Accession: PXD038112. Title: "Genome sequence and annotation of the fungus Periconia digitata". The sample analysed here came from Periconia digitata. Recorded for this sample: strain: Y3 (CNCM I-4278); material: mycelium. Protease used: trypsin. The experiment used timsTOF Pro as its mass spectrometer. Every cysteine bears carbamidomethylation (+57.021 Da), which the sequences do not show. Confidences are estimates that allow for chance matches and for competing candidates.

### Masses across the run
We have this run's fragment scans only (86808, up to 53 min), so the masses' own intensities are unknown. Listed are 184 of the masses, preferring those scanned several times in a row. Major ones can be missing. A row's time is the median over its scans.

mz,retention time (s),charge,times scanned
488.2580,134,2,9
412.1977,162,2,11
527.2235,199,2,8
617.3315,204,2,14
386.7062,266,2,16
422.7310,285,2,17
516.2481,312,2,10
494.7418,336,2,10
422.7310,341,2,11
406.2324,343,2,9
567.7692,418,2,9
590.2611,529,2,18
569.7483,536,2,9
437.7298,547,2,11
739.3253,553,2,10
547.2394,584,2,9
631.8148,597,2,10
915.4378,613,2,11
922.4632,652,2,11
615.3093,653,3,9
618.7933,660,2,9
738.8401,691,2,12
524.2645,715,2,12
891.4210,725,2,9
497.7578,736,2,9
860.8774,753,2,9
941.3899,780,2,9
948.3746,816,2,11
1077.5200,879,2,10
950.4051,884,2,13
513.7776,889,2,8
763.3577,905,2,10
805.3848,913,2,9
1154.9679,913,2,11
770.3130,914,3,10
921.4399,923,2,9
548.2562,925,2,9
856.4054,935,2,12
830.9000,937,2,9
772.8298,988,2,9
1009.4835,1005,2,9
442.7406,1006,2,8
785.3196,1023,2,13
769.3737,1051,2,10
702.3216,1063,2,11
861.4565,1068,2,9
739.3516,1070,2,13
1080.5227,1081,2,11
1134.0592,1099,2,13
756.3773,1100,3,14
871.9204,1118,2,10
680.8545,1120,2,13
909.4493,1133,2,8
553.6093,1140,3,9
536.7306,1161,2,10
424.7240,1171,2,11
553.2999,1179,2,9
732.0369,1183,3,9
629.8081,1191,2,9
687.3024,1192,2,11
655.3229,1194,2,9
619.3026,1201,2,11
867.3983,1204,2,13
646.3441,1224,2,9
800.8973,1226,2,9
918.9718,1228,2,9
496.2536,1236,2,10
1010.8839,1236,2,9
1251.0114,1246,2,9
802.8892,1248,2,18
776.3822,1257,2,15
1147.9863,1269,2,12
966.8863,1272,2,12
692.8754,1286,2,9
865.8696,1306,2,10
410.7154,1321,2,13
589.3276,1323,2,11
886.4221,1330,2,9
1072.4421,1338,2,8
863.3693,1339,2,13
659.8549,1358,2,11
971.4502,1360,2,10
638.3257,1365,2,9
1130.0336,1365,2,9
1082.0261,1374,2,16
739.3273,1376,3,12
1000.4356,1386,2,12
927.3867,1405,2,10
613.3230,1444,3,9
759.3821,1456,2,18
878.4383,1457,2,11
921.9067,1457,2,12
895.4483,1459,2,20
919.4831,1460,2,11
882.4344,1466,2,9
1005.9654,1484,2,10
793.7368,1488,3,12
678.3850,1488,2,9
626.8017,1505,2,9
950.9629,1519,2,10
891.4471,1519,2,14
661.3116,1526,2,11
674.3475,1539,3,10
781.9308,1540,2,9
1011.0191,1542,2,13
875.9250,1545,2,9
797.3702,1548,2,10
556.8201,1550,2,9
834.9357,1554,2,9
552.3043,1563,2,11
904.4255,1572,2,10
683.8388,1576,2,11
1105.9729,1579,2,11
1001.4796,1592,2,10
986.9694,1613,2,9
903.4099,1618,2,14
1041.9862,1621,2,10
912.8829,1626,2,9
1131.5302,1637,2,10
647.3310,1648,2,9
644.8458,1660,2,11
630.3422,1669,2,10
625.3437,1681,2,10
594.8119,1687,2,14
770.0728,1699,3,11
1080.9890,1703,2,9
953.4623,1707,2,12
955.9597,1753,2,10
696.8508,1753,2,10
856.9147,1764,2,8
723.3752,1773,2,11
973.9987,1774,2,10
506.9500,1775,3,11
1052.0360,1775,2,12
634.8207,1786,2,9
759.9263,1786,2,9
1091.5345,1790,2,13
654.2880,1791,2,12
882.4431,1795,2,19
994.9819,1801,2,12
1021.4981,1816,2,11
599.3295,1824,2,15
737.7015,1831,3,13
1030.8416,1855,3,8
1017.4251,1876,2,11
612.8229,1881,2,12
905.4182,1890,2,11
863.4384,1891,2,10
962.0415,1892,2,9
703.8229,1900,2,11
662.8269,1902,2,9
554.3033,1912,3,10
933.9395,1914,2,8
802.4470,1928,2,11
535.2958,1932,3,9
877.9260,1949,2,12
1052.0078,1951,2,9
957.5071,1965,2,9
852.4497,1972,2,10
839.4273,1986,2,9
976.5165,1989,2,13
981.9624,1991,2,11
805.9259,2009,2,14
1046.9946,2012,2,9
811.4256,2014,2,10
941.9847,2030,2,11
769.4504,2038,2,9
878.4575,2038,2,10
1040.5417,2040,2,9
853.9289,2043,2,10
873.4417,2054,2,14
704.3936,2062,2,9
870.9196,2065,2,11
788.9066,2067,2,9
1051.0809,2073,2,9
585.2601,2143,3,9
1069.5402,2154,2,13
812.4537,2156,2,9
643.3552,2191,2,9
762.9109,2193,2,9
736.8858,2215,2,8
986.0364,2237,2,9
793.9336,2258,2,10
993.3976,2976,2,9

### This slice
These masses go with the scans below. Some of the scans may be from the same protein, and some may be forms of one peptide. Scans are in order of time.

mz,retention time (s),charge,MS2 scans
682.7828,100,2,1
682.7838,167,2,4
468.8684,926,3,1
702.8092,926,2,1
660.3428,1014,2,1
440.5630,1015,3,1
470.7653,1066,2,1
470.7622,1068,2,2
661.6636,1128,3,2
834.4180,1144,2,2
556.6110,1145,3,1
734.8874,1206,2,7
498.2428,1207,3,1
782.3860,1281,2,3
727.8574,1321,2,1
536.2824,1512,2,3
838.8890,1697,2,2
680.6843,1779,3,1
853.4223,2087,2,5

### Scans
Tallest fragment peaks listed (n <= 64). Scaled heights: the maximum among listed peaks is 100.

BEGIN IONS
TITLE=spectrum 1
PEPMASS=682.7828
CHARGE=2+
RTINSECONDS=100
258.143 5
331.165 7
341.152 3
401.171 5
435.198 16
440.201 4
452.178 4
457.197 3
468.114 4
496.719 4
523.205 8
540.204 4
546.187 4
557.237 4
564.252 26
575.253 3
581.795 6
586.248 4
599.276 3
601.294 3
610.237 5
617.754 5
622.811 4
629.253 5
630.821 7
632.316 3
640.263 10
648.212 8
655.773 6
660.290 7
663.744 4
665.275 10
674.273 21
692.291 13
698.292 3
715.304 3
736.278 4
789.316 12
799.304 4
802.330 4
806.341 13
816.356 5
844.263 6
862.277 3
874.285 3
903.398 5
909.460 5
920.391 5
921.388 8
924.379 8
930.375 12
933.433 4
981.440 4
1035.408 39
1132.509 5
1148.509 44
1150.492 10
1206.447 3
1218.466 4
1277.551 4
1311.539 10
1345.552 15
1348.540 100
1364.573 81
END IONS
Call: SELDNNQECQK
Probability: 99%
Source protein: Adenylate kinase (ADK1, A0A9W4UA43)
Annotated peaks: 1364.573 precursor, 1148.509 y9, 1035.408 y8, 564.252 y4, 674.273 precursor-NH3(2+), 435.198 y3, 692.291 y5, 806.341 y6, 930.375 b8, 789.316 y6-NH3, 258.143 y2-NH3, 920.391 y7, 1277.551 y10, 1218.466 b10, 452.178 y7-NH3(2+)

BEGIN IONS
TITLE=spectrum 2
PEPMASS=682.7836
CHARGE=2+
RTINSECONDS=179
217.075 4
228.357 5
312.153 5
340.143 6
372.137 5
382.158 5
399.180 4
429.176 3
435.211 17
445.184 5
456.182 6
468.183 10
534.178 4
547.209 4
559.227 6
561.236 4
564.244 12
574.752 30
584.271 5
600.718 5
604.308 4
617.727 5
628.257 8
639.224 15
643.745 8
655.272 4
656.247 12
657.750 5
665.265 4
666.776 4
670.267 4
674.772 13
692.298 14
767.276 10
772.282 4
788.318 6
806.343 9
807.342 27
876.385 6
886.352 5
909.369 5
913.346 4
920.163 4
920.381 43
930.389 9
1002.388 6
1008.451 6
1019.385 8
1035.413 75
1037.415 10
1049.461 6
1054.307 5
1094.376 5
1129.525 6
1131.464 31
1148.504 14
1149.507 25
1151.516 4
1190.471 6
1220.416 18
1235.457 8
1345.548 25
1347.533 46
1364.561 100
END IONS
Same precursor as scan 1. The peaks in common include scan 1's b8, y4, y5, y6, y7, y8 and y9.
Call: SELDNNQECQK
Probability: 99%
Source protein: Adenylate kinase (ADK1, A0A9W4UA43)
Annotated peaks: 1035.413 y8, 920.381 y7, 1131.464 y9-NH3, 574.752 y9(2+), 692.298 y5, 1148.504 y9, 564.244 y4, 656.247 b6-NH3, 806.343 y6, 930.389 b8, 559.227 b5, 312.153 b3-H2O, 913.346 b8-NH3, 655.272 b6-H2O, 547.209 y4-NH3

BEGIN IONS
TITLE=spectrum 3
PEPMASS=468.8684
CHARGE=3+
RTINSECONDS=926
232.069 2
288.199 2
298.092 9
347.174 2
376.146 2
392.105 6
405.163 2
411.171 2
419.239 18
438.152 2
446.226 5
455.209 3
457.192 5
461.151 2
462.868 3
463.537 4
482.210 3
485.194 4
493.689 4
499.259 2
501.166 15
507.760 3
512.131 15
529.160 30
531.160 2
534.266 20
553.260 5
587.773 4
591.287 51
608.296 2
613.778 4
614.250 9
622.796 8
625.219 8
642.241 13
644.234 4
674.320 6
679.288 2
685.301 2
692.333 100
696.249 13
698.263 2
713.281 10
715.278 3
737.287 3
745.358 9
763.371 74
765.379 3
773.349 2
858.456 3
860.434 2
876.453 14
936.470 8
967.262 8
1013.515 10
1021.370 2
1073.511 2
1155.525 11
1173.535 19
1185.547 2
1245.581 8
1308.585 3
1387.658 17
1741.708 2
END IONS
Call: CACHLATGDMLR
Probability: 90%
Source protein: Adenylate kinase (ADK1, A0A9W4UA43)
Annotated peaks: 692.333 y6, 763.371 y7, 591.287 y5, 529.160 b4, 534.266 y4, 1173.535 y10, 419.239 y3, 501.166 a4, 876.453 y8, 642.241 b5, 1155.525 y10-H2O, 713.281 b6, 1013.515 y9, 745.358 y7-H2O, 298.092 int(CH), 614.250 a5, 622.796 y11(2+), 392.105 b3, 674.320 y6-H2O, 493.689 b9(2+), 613.778 y11-H2O(2+), 482.210 int(ACHL), 462.868 precursor-H2O(3+), 232.069 b2, 288.199 y2

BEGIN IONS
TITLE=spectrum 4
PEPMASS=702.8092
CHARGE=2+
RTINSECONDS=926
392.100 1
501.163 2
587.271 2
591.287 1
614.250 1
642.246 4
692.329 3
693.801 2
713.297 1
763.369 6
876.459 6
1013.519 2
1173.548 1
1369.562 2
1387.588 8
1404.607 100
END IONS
Same neutral mass as scan 3, in a different charge state and at about the same time. Shared peaks include scan 3's b5, b6, y5, y6, y7, y8, y9 and y10.
Call: CACHLATGDMLR
Probability: 99%
Source protein: Adenylate kinase (ADK1, A0A9W4UA43)
Annotated peaks: 1404.607 precursor, 876.459 y8, 763.369 y7, 642.246 b5, 692.329 y6, 693.801 precursor-H2O(2+), 1013.519 y9, 587.271 y10(2+), 591.287 y5, 713.297 b6, 614.250 a5, 392.100 b3, 1173.548 y10

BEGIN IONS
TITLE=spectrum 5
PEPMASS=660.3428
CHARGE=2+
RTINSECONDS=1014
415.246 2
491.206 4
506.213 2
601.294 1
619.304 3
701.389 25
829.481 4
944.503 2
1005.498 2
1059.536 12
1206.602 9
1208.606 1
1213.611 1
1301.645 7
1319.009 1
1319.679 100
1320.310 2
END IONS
Call: IFDDKPTTIGGR
Probability: 90%
Source protein: Adenylate kinase (ADK1, A0A9W4UA43)
Annotated peaks: 1319.679 precursor, 701.389 y7, 1059.536 y10, 1206.602 y11, 829.481 y8, 491.206 b4, 619.304 b5, 944.503 y9, 415.246 y8(2+), 601.294 b5-H2O

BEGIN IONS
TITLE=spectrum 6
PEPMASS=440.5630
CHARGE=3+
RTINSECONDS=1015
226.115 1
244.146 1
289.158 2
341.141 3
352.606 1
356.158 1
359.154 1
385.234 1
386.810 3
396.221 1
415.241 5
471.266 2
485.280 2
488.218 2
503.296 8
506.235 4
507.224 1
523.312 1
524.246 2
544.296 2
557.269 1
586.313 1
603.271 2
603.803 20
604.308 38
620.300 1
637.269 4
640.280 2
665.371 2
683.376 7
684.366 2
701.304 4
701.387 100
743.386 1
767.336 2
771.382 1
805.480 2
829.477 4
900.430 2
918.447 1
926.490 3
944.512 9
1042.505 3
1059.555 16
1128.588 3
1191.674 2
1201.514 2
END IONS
The same neutral mass as scan 5, in a different charge state and at about the same time. Shared peaks include scan 5's y7, y8, y8(2+), y9 and y10.
Call: IFDDKPTTIGGR
Probability: 99%
Source protein: Adenylate kinase (ADK1, A0A9W4UA43)
Annotated peaks: 701.387 y7, 603.803 y11(2+), 1059.555 y10, 944.512 y9, 503.296 y5, 683.376 y7-H2O, 415.241 y8(2+), 829.477 y8, 926.490 y9-H2O, 1042.505 y10-NH3, 900.430 b8-H2O, 289.158 y3, 485.280 y5-H2O, 684.366 y7-NH3, 918.447 b8, 359.154 int(DDK), 586.313 y6-H2O

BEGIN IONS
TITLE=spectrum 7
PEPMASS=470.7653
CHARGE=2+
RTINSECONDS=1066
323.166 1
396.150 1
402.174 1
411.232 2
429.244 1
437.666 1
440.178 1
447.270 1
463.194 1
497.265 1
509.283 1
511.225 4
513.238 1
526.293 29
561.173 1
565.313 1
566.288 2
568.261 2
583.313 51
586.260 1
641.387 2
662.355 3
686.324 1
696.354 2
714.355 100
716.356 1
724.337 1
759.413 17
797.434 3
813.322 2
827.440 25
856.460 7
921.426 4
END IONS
Call: ILMGPPGAGK
Probability: 99%
Source protein: Adenylate kinase (ADK1, A0A9W4UA43)
Annotated peaks: 714.355 y8, 583.313 y7, 526.293 y6, 827.440 y9, 566.288 y7-NH3, 429.244 y5

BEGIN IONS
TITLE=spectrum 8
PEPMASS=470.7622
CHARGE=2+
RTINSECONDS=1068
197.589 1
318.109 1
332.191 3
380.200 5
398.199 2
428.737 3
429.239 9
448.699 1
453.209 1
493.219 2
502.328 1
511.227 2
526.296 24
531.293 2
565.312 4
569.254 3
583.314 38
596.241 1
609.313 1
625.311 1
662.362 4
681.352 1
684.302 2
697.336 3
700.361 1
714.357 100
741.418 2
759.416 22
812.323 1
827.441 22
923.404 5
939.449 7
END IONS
Same precursor as scan 7 and at about the same time. Shared peaks include that scan's y5, y6, y7, y8 and y9.
Call: ILMGPPGAGK
Probability: 99%
Source protein: Adenylate kinase (ADK1, A0A9W4UA43)
Annotated peaks: 714.357 y8, 583.314 y7, 526.296 y6, 827.441 y9, 429.239 y5, 697.336 y8-NH3, 332.191 y4

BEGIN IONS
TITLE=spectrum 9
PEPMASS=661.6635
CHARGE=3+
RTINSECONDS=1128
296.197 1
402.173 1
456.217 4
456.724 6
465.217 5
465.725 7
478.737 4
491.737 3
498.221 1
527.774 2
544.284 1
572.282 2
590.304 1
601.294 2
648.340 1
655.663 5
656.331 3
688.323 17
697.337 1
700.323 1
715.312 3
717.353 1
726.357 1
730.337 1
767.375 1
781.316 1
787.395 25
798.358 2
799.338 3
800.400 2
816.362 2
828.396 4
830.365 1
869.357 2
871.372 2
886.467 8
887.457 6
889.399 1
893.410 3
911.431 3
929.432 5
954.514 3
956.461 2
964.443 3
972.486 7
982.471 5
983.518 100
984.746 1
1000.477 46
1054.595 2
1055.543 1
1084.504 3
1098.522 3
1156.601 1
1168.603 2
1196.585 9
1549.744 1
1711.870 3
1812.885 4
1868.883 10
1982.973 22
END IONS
Call: LGTYHQQTAPVVSYYQK
Probability: 99%
Source protein: Adenylate kinase (ADK1, A0A9W4UA43)
Annotated peaks: 983.518 y8, 1000.477 b9, 787.395 y6, 688.323 y5, 1196.585 b11, 886.467 y7, 972.486 a9, 982.471 b9-H2O, 655.663 precursor-H2O(3+), 929.432 b8, 1812.885 y15, 828.396 b7, 456.217 b8-H2O(2+), 491.737 b9-H2O(2+), 911.431 b8-H2O, 1711.870 y14, 601.294 y4, 572.282 b5, 527.774 y9(2+), 800.400 a7, 1168.603 a11, 648.340 b12(2+), 296.197 int(PVV), 402.173 int(TYH), 544.284 a5

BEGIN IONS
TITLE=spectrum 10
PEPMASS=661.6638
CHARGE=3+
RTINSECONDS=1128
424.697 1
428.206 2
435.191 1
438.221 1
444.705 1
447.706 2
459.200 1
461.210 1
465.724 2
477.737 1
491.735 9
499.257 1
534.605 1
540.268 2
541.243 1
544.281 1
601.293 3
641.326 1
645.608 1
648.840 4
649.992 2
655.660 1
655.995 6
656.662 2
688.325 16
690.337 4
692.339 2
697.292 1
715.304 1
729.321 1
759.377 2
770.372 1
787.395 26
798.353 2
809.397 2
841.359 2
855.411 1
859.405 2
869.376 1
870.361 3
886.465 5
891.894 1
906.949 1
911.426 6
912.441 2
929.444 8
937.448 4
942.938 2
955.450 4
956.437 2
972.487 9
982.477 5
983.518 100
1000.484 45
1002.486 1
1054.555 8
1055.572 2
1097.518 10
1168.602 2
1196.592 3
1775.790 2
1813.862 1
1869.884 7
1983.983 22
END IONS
Same precursor as scan 9 and at about the same time. The peaks in common include scan 9's b8, b9, b11, y4, y5, y6, y7 and y8.
Call: LGTYHQQTAPVVSYYQK
Probability: 99%
Source protein: Adenylate kinase (ADK1, A0A9W4UA43)
Annotated peaks: 983.518 y8, 1000.484 b9, 787.395 y6, 688.325 y5, 1097.518 b10, 491.735 b9-H2O(2+), 972.487 a9, 929.444 b8, 1054.555 y9, 1869.884 y16, 911.426 b8-H2O, 655.995 precursor-NH3(3+), 982.477 b9-H2O, 886.465 y7, 1196.592 b11, 601.293 y4, 540.268 b10-H2O(2+), 1168.602 a11, 770.372 y6-NH3, 459.200 int(GTYH), 906.949 y15(2+), 655.660 precursor-H2O(3+)

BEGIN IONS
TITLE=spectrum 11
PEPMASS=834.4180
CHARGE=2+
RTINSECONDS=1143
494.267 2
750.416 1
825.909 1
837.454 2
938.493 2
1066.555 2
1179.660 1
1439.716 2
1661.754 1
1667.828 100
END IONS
Call: LDEMLQTSQKPLQH
Probability: 90%
Source protein: Adenylate kinase (ADK1, A0A9W4UA43)
Annotated peaks: 1667.828 precursor, 1439.716 y12, 938.493 y8, 837.454 y7, 494.267 y4, 1066.555 y9, 825.909 precursor-NH3(2+), 750.416 y6

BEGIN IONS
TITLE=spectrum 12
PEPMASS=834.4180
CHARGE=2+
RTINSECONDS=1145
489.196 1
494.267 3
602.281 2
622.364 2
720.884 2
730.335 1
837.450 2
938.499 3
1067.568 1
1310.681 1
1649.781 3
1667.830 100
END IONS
The same precursor as scan 11 and at about the same time. Recurring here: that scan's y4, y7 and y8.
Call: LDEMLQTSQKPLQH
Probability: 90%
Source protein: Adenylate kinase (ADK1, A0A9W4UA43)
Annotated peaks: 1667.830 precursor, 494.267 y4, 938.499 y8, 622.364 y5, 837.450 y7, 602.281 b5, 730.335 b6, 489.196 b4, 1310.681 y11

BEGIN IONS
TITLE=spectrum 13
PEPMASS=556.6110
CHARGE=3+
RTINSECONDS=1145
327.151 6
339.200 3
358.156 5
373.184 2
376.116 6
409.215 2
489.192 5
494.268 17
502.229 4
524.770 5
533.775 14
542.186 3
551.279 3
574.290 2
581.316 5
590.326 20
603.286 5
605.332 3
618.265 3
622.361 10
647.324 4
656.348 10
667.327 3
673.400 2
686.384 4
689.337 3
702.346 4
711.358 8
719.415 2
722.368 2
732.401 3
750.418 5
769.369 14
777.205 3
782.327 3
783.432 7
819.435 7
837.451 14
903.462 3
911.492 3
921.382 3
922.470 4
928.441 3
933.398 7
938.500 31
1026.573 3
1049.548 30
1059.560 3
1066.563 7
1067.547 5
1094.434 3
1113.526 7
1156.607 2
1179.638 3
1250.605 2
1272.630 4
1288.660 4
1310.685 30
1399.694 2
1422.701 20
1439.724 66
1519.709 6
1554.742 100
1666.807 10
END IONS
Same neutral mass as scan 11, at another charge and at about the same time. Recurring here: scan 11's y4, y6, y7, y8, y9 and y12.
Call: LDEMLQTSQKPLQH
Probability: 99%
Source protein: Adenylate kinase (ADK1, A0A9W4UA43)
Annotated peaks: 1554.742 y13, 1439.724 y12, 938.500 y8, 1310.685 y11, 1049.548 y9-NH3, 590.326 y10(2+), 1422.701 y12-NH3, 494.268 y4, 837.451 y7, 533.775 y9(2+), 769.369 y13-NH3(2+), 622.361 y5, 711.358 y12-H2O(2+), 1066.563 y9, 819.435 y7-H2O, 376.116 int(DEM), 581.316 y10-H2O(2+), 750.418 y6, 524.770 y9-H2O(2+), 489.192 b4, 358.156 b3, 502.229 int(EMLQ), 647.324 y11-NH3(2+), 339.200 int(PLQ), 1179.638 y10, 605.332 y5-NH3

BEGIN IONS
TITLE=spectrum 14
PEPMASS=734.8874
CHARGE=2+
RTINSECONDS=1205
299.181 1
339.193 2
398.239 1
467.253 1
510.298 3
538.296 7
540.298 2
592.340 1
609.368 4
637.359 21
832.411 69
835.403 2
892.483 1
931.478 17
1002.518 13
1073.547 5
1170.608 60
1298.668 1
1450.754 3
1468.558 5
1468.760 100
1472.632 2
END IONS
Call: LGGAPAAVPSATDSVR
Probability: 90%
Source protein: Adenylate kinase (ADK1, A0A9W4UA43)
Annotated peaks: 1468.760 precursor, 832.411 y8, 1170.608 y12, 637.359 b8, 931.478 y9, 1002.518 y10, 538.296 b7, 1073.547 y11, 609.368 a8, 510.298 a7, 467.253 b6, 1298.668 y14, 892.483 b11

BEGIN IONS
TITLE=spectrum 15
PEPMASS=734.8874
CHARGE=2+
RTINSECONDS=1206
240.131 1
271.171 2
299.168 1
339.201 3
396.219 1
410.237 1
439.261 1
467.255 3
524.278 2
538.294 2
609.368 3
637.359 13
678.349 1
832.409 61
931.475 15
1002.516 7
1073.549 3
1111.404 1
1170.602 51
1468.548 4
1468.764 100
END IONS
Same precursor as scan 14 and at about the same time. The peaks in common include scan 14's b6, b7, b8, y8, y9, y10, y11 and y12.
Call: LGGAPAAVPSATDSVR
Probability: 90%
Source protein: Adenylate kinase (ADK1, A0A9W4UA43)
Annotated peaks: 1468.764 precursor, 832.409 y8, 1170.602 y12, 931.475 y9, 637.359 b8, 1002.516 y10, 1073.549 y11, 339.201 int(PAAV), 467.255 b6, 609.368 a8, 538.294 b7, 299.168 b4, 439.261 a6, 678.349 y15(2+), 396.219 b5, 240.131 int(APA)

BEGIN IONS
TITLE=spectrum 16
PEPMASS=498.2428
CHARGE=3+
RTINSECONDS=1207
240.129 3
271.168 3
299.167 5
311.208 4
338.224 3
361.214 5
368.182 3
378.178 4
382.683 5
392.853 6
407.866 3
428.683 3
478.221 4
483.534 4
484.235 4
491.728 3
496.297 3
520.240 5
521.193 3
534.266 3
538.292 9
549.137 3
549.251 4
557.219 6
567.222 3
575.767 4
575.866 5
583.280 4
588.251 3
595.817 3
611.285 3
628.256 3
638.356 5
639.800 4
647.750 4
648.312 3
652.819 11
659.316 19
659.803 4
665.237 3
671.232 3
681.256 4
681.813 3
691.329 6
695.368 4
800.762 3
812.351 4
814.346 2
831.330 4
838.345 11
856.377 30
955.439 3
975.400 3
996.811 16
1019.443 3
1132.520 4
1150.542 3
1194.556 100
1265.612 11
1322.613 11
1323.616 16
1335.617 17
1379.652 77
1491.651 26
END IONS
Compared with scan 14, the neutral mass is about 23.95 Da heavier. The peaks in common include that scan's b7. Shifted by that mass: scan 14's y8 to 856.377, y9 to 955.439, y12 to 1194.556, y14 to 1322.613.
Call: LGGAPAAVPSATDSVR with an aluminium ion in place of three protons (+23.958 Da) (unlocalised)
Probability: 90%
Source protein: Adenylate kinase (ADK1, A0A9W4UA43)
Annotated peaks: 1194.556 y12, 1379.652 y15, 856.377 y8, 1323.616 y14 isotope, 1322.613 y14, 1265.612 y13, 652.819 y14-H2O(2+), 838.345 y8-H2O, 538.292 b7, 361.214 y3, 299.167 b4, 478.221 y9(2+), 549.251 y11(2+), 1132.520 b13, 681.813 y15-NH3(2+), 955.439 y9, 428.683 y8(2+)

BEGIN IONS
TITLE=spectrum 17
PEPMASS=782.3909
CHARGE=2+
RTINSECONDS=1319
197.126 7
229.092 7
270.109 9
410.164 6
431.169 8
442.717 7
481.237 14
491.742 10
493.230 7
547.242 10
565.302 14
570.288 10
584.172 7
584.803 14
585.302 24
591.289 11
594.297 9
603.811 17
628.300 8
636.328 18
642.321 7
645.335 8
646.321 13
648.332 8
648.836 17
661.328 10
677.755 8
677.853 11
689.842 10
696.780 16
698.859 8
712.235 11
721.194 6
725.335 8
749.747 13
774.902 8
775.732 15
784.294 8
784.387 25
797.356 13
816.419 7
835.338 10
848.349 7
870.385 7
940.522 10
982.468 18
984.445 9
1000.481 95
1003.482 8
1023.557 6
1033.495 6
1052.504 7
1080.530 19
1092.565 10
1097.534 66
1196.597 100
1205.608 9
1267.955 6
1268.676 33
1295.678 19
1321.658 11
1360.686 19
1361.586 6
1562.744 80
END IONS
Call: unknown

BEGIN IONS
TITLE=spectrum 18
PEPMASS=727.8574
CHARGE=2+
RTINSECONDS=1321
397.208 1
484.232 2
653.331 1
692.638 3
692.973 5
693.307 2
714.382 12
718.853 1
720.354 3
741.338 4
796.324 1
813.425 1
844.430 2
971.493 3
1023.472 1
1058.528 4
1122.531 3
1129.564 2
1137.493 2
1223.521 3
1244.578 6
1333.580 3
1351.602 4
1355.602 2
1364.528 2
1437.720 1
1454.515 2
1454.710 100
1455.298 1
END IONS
Call: PIDASQEPGQVWK
Probability: 99%
Source protein: Adenylate kinase (ADK1, A0A9W4UA43)
Annotated peaks: 714.382 y6, 1244.578 y11, 1058.528 y9, 741.338 b7, 1122.531 b11, 971.493 y8, 484.232 b5, 1129.564 y10, 1023.472 b10, 718.853 precursor-H2O(2+), 397.208 b4

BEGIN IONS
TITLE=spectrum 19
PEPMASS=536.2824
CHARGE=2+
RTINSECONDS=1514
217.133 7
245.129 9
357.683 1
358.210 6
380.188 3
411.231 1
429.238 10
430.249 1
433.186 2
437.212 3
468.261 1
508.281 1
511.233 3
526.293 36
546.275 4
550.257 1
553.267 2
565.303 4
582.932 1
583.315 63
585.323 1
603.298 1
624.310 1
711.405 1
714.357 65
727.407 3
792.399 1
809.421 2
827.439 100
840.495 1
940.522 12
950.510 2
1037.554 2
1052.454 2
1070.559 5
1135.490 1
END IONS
Relative to scan 7, this peptide measures about 131.03 Da heavier. The peaks in common include that scan's y5, y6, y7, y8 and y9.
Call: MILMGPPGAGK
Probability: 99%
Source protein: Adenylate kinase (ADK1, A0A9W4UA43)
Annotated peaks: 827.439 y9, 714.357 y8, 583.315 y7, 526.293 y6, 940.522 y10, 429.238 y5, 245.129 b2, 217.133 a2, 358.210 b3, 546.275 b5, 380.188 int(PPGAG), 357.683 y8(2+)

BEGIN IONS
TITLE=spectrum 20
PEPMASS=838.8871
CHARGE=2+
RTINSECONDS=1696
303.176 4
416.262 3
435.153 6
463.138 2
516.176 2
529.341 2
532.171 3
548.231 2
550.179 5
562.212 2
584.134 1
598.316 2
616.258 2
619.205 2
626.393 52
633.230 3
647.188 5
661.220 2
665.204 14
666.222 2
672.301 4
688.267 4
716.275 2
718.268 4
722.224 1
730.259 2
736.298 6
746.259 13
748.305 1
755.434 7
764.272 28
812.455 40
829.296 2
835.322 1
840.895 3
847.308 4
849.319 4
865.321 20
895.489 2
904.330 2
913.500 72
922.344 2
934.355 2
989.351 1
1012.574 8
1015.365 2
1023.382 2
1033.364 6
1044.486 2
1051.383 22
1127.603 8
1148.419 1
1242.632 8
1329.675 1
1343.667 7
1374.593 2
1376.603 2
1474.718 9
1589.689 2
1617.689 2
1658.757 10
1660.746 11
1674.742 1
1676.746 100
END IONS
Call: SDMTDDVTGEPLIQR
Probability: 99%
Source protein: Adenylate kinase (ADK1, A0A9W4UA43)
Annotated peaks: 913.500 y8, 626.393 y5, 812.455 y7, 764.272 b7, 1051.383 b10, 865.321 b8, 665.204 b6, 746.259 b7-H2O, 1474.718 y13, 1127.603 y10, 1012.574 y9, 1242.632 y11, 755.434 y6, 1343.667 y12, 435.153 b4, 1033.364 b10-H2O, 550.179 b5, 647.188 b6-H2O, 847.308 b8-H2O, 303.176 y2, 416.262 y3, 532.171 b5-H2O, 895.489 y8-H2O, 922.344 b9, 1023.382 a10, 1374.593 b13, 904.330 b9-H2O, 529.341 y4, 1148.419 b11

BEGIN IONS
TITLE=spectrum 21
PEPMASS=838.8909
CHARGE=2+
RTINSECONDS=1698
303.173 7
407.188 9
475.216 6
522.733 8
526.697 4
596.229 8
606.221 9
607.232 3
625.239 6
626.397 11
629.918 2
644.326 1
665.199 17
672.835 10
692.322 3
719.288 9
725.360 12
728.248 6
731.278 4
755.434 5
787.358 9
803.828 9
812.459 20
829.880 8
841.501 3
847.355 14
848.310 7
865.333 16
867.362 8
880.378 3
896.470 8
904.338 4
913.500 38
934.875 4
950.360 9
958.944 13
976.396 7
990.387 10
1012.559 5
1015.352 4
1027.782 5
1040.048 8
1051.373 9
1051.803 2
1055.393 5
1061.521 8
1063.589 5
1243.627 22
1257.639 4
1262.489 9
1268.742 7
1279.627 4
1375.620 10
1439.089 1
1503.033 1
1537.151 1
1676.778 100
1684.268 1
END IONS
Same precursor as scan 20 and at about the same time. Recurring here: that scan's b8, b10, y2, y5, y6, y7, y8 and y9.
Call: SDMTDDVTGEPLIQR
Probability: 90%
Source protein: Adenylate kinase (ADK1, A0A9W4UA43)
Annotated peaks: 913.500 y8, 812.459 y7, 665.199 b6, 865.333 b8, 626.397 y5, 1051.373 b10, 829.880 precursor-H2O(2+), 896.470 y8-NH3, 303.173 y2, 1012.559 y9, 755.434 y6, 904.338 b9-H2O

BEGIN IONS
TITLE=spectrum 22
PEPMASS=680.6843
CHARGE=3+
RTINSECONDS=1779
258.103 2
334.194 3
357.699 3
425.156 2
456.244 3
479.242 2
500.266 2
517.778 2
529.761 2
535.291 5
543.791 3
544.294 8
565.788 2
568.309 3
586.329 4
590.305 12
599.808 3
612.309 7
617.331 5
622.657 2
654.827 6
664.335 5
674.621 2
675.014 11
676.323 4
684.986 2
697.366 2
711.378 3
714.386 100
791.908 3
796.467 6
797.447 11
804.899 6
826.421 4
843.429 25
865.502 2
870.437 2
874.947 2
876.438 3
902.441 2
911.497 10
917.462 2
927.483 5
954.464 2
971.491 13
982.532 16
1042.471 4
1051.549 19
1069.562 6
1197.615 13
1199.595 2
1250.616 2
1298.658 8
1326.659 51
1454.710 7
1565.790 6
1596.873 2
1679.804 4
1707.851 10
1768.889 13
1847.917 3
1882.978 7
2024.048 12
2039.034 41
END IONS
Against scan 18, the neutral mass is about 585.33 Da heavier. The peaks in common include that scan's y6 and y8. Shifted by that mass: scan 18's b4 to 982.532 (b9 here), b5 to 1069.562 (b10 here), b7 to 1326.659 (b12 here), b11 to 1707.851 (b16 here).
Call: TGIWKPIDASQEPGQVWK
Probability: 99%
Source protein: Adenylate kinase (ADK1, A0A9W4UA43)
Annotated peaks: 714.386 y6, 1326.659 b12, 843.429 y7, 1051.549 b10-H2O, 982.532 b9, 1197.615 b11, 1768.889 y15, 971.491 y8, 590.305 b11-H2O(2+), 675.014 precursor-NH3(3+), 911.497 b8, 1707.851 b16, 1298.658 a12, 1454.710 y13, 804.899 b15(2+), 654.827 b12-H2O(2+), 1069.562 b10, 796.467 b7, 1565.790 y14-NH3, 617.331 y5, 535.291 b10(2+), 586.329 b5, 876.438 y15-NH3(2+), 791.908 y14(2+), 456.244 b8(2+), 357.699 y6(2+), 568.309 b5-H2O, 529.761 y9(2+), 954.464 y8-NH3, 697.366 y6-NH3

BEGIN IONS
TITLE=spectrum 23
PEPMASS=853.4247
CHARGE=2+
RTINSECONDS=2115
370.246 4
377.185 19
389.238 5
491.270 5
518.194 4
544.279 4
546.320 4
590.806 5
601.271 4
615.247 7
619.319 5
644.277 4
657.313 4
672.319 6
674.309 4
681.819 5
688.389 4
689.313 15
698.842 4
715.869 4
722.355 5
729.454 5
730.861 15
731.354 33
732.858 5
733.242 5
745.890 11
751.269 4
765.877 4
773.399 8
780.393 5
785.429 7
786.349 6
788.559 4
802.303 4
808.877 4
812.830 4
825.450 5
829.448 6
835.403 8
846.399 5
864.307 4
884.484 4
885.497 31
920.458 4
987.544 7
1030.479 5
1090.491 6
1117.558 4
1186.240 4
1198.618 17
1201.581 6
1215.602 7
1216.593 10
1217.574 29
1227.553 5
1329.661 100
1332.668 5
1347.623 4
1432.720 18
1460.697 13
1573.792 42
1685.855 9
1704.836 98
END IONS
Call: KIMDAGGLVSDEIMIN
Probability: 50%
Runners-up: anything else (50%)
Source protein: Adenylate kinase (ADK1, A0A9W4UA43), if the peptide is right
Annotated peaks: 1329.661 b13, 1573.792 b15, 885.497 b9, 377.185 y3, 1432.720 a14, 730.861 b14(2+), 1460.697 b14, 1216.593 b12, 1201.581 y12-NH3, 619.319 y5, 722.355 b14-NH3(2+), 544.279 b11(2+)

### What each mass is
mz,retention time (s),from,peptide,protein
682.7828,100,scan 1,SELDNNQECQK,ADK1
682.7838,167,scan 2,SELDNNQECQK,ADK1
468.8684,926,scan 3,CACHLATGDMLR,ADK1
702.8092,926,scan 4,CACHLATGDMLR,ADK1
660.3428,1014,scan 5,IFDDKPTTIGGR,ADK1
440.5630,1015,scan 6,IFDDKPTTIGGR,ADK1
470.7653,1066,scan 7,ILMGPPGAGK,ADK1
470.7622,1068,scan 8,ILMGPPGAGK,ADK1
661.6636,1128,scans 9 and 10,LGTYHQQTAPVVSYYQK,ADK1
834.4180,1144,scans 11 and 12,LDEMLQTSQKPLQH,ADK1
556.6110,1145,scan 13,LDEMLQTSQKPLQH,ADK1
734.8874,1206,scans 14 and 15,LGGAPAAVPSATDSVR,ADK1
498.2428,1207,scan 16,"LGGAPAAVPSATDSVR, carrying an aluminium ion in place of three protons (+23.958 Da) at an undetermined site",ADK1
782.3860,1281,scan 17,not assigned,-
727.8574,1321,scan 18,PIDASQEPGQVWK,ADK1
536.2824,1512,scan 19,MILMGPPGAGK,ADK1
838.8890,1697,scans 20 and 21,SDMTDDVTGEPLIQR,ADK1
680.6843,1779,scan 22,TGIWKPIDASQEPGQVWK,ADK1
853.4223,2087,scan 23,KIMDAGGLVSDEIMIN (only a guess),"ADK1, if the peptide is right"

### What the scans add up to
- Scans 1, 2, 3, 4, 5, 6, 7, 8, 9, 10, 11, 12, 13, 14, 15, 16, 18, 19, 20, 21 and 22: 11 peptides of Adenylate kinase (ADK1, A0A9W4UA43). These scans cover residues 101-127, 139-150, 184-194, 211-224, 261-275, 287-321 and 326-337 of its 349 residues. Scan 23 may belong here too.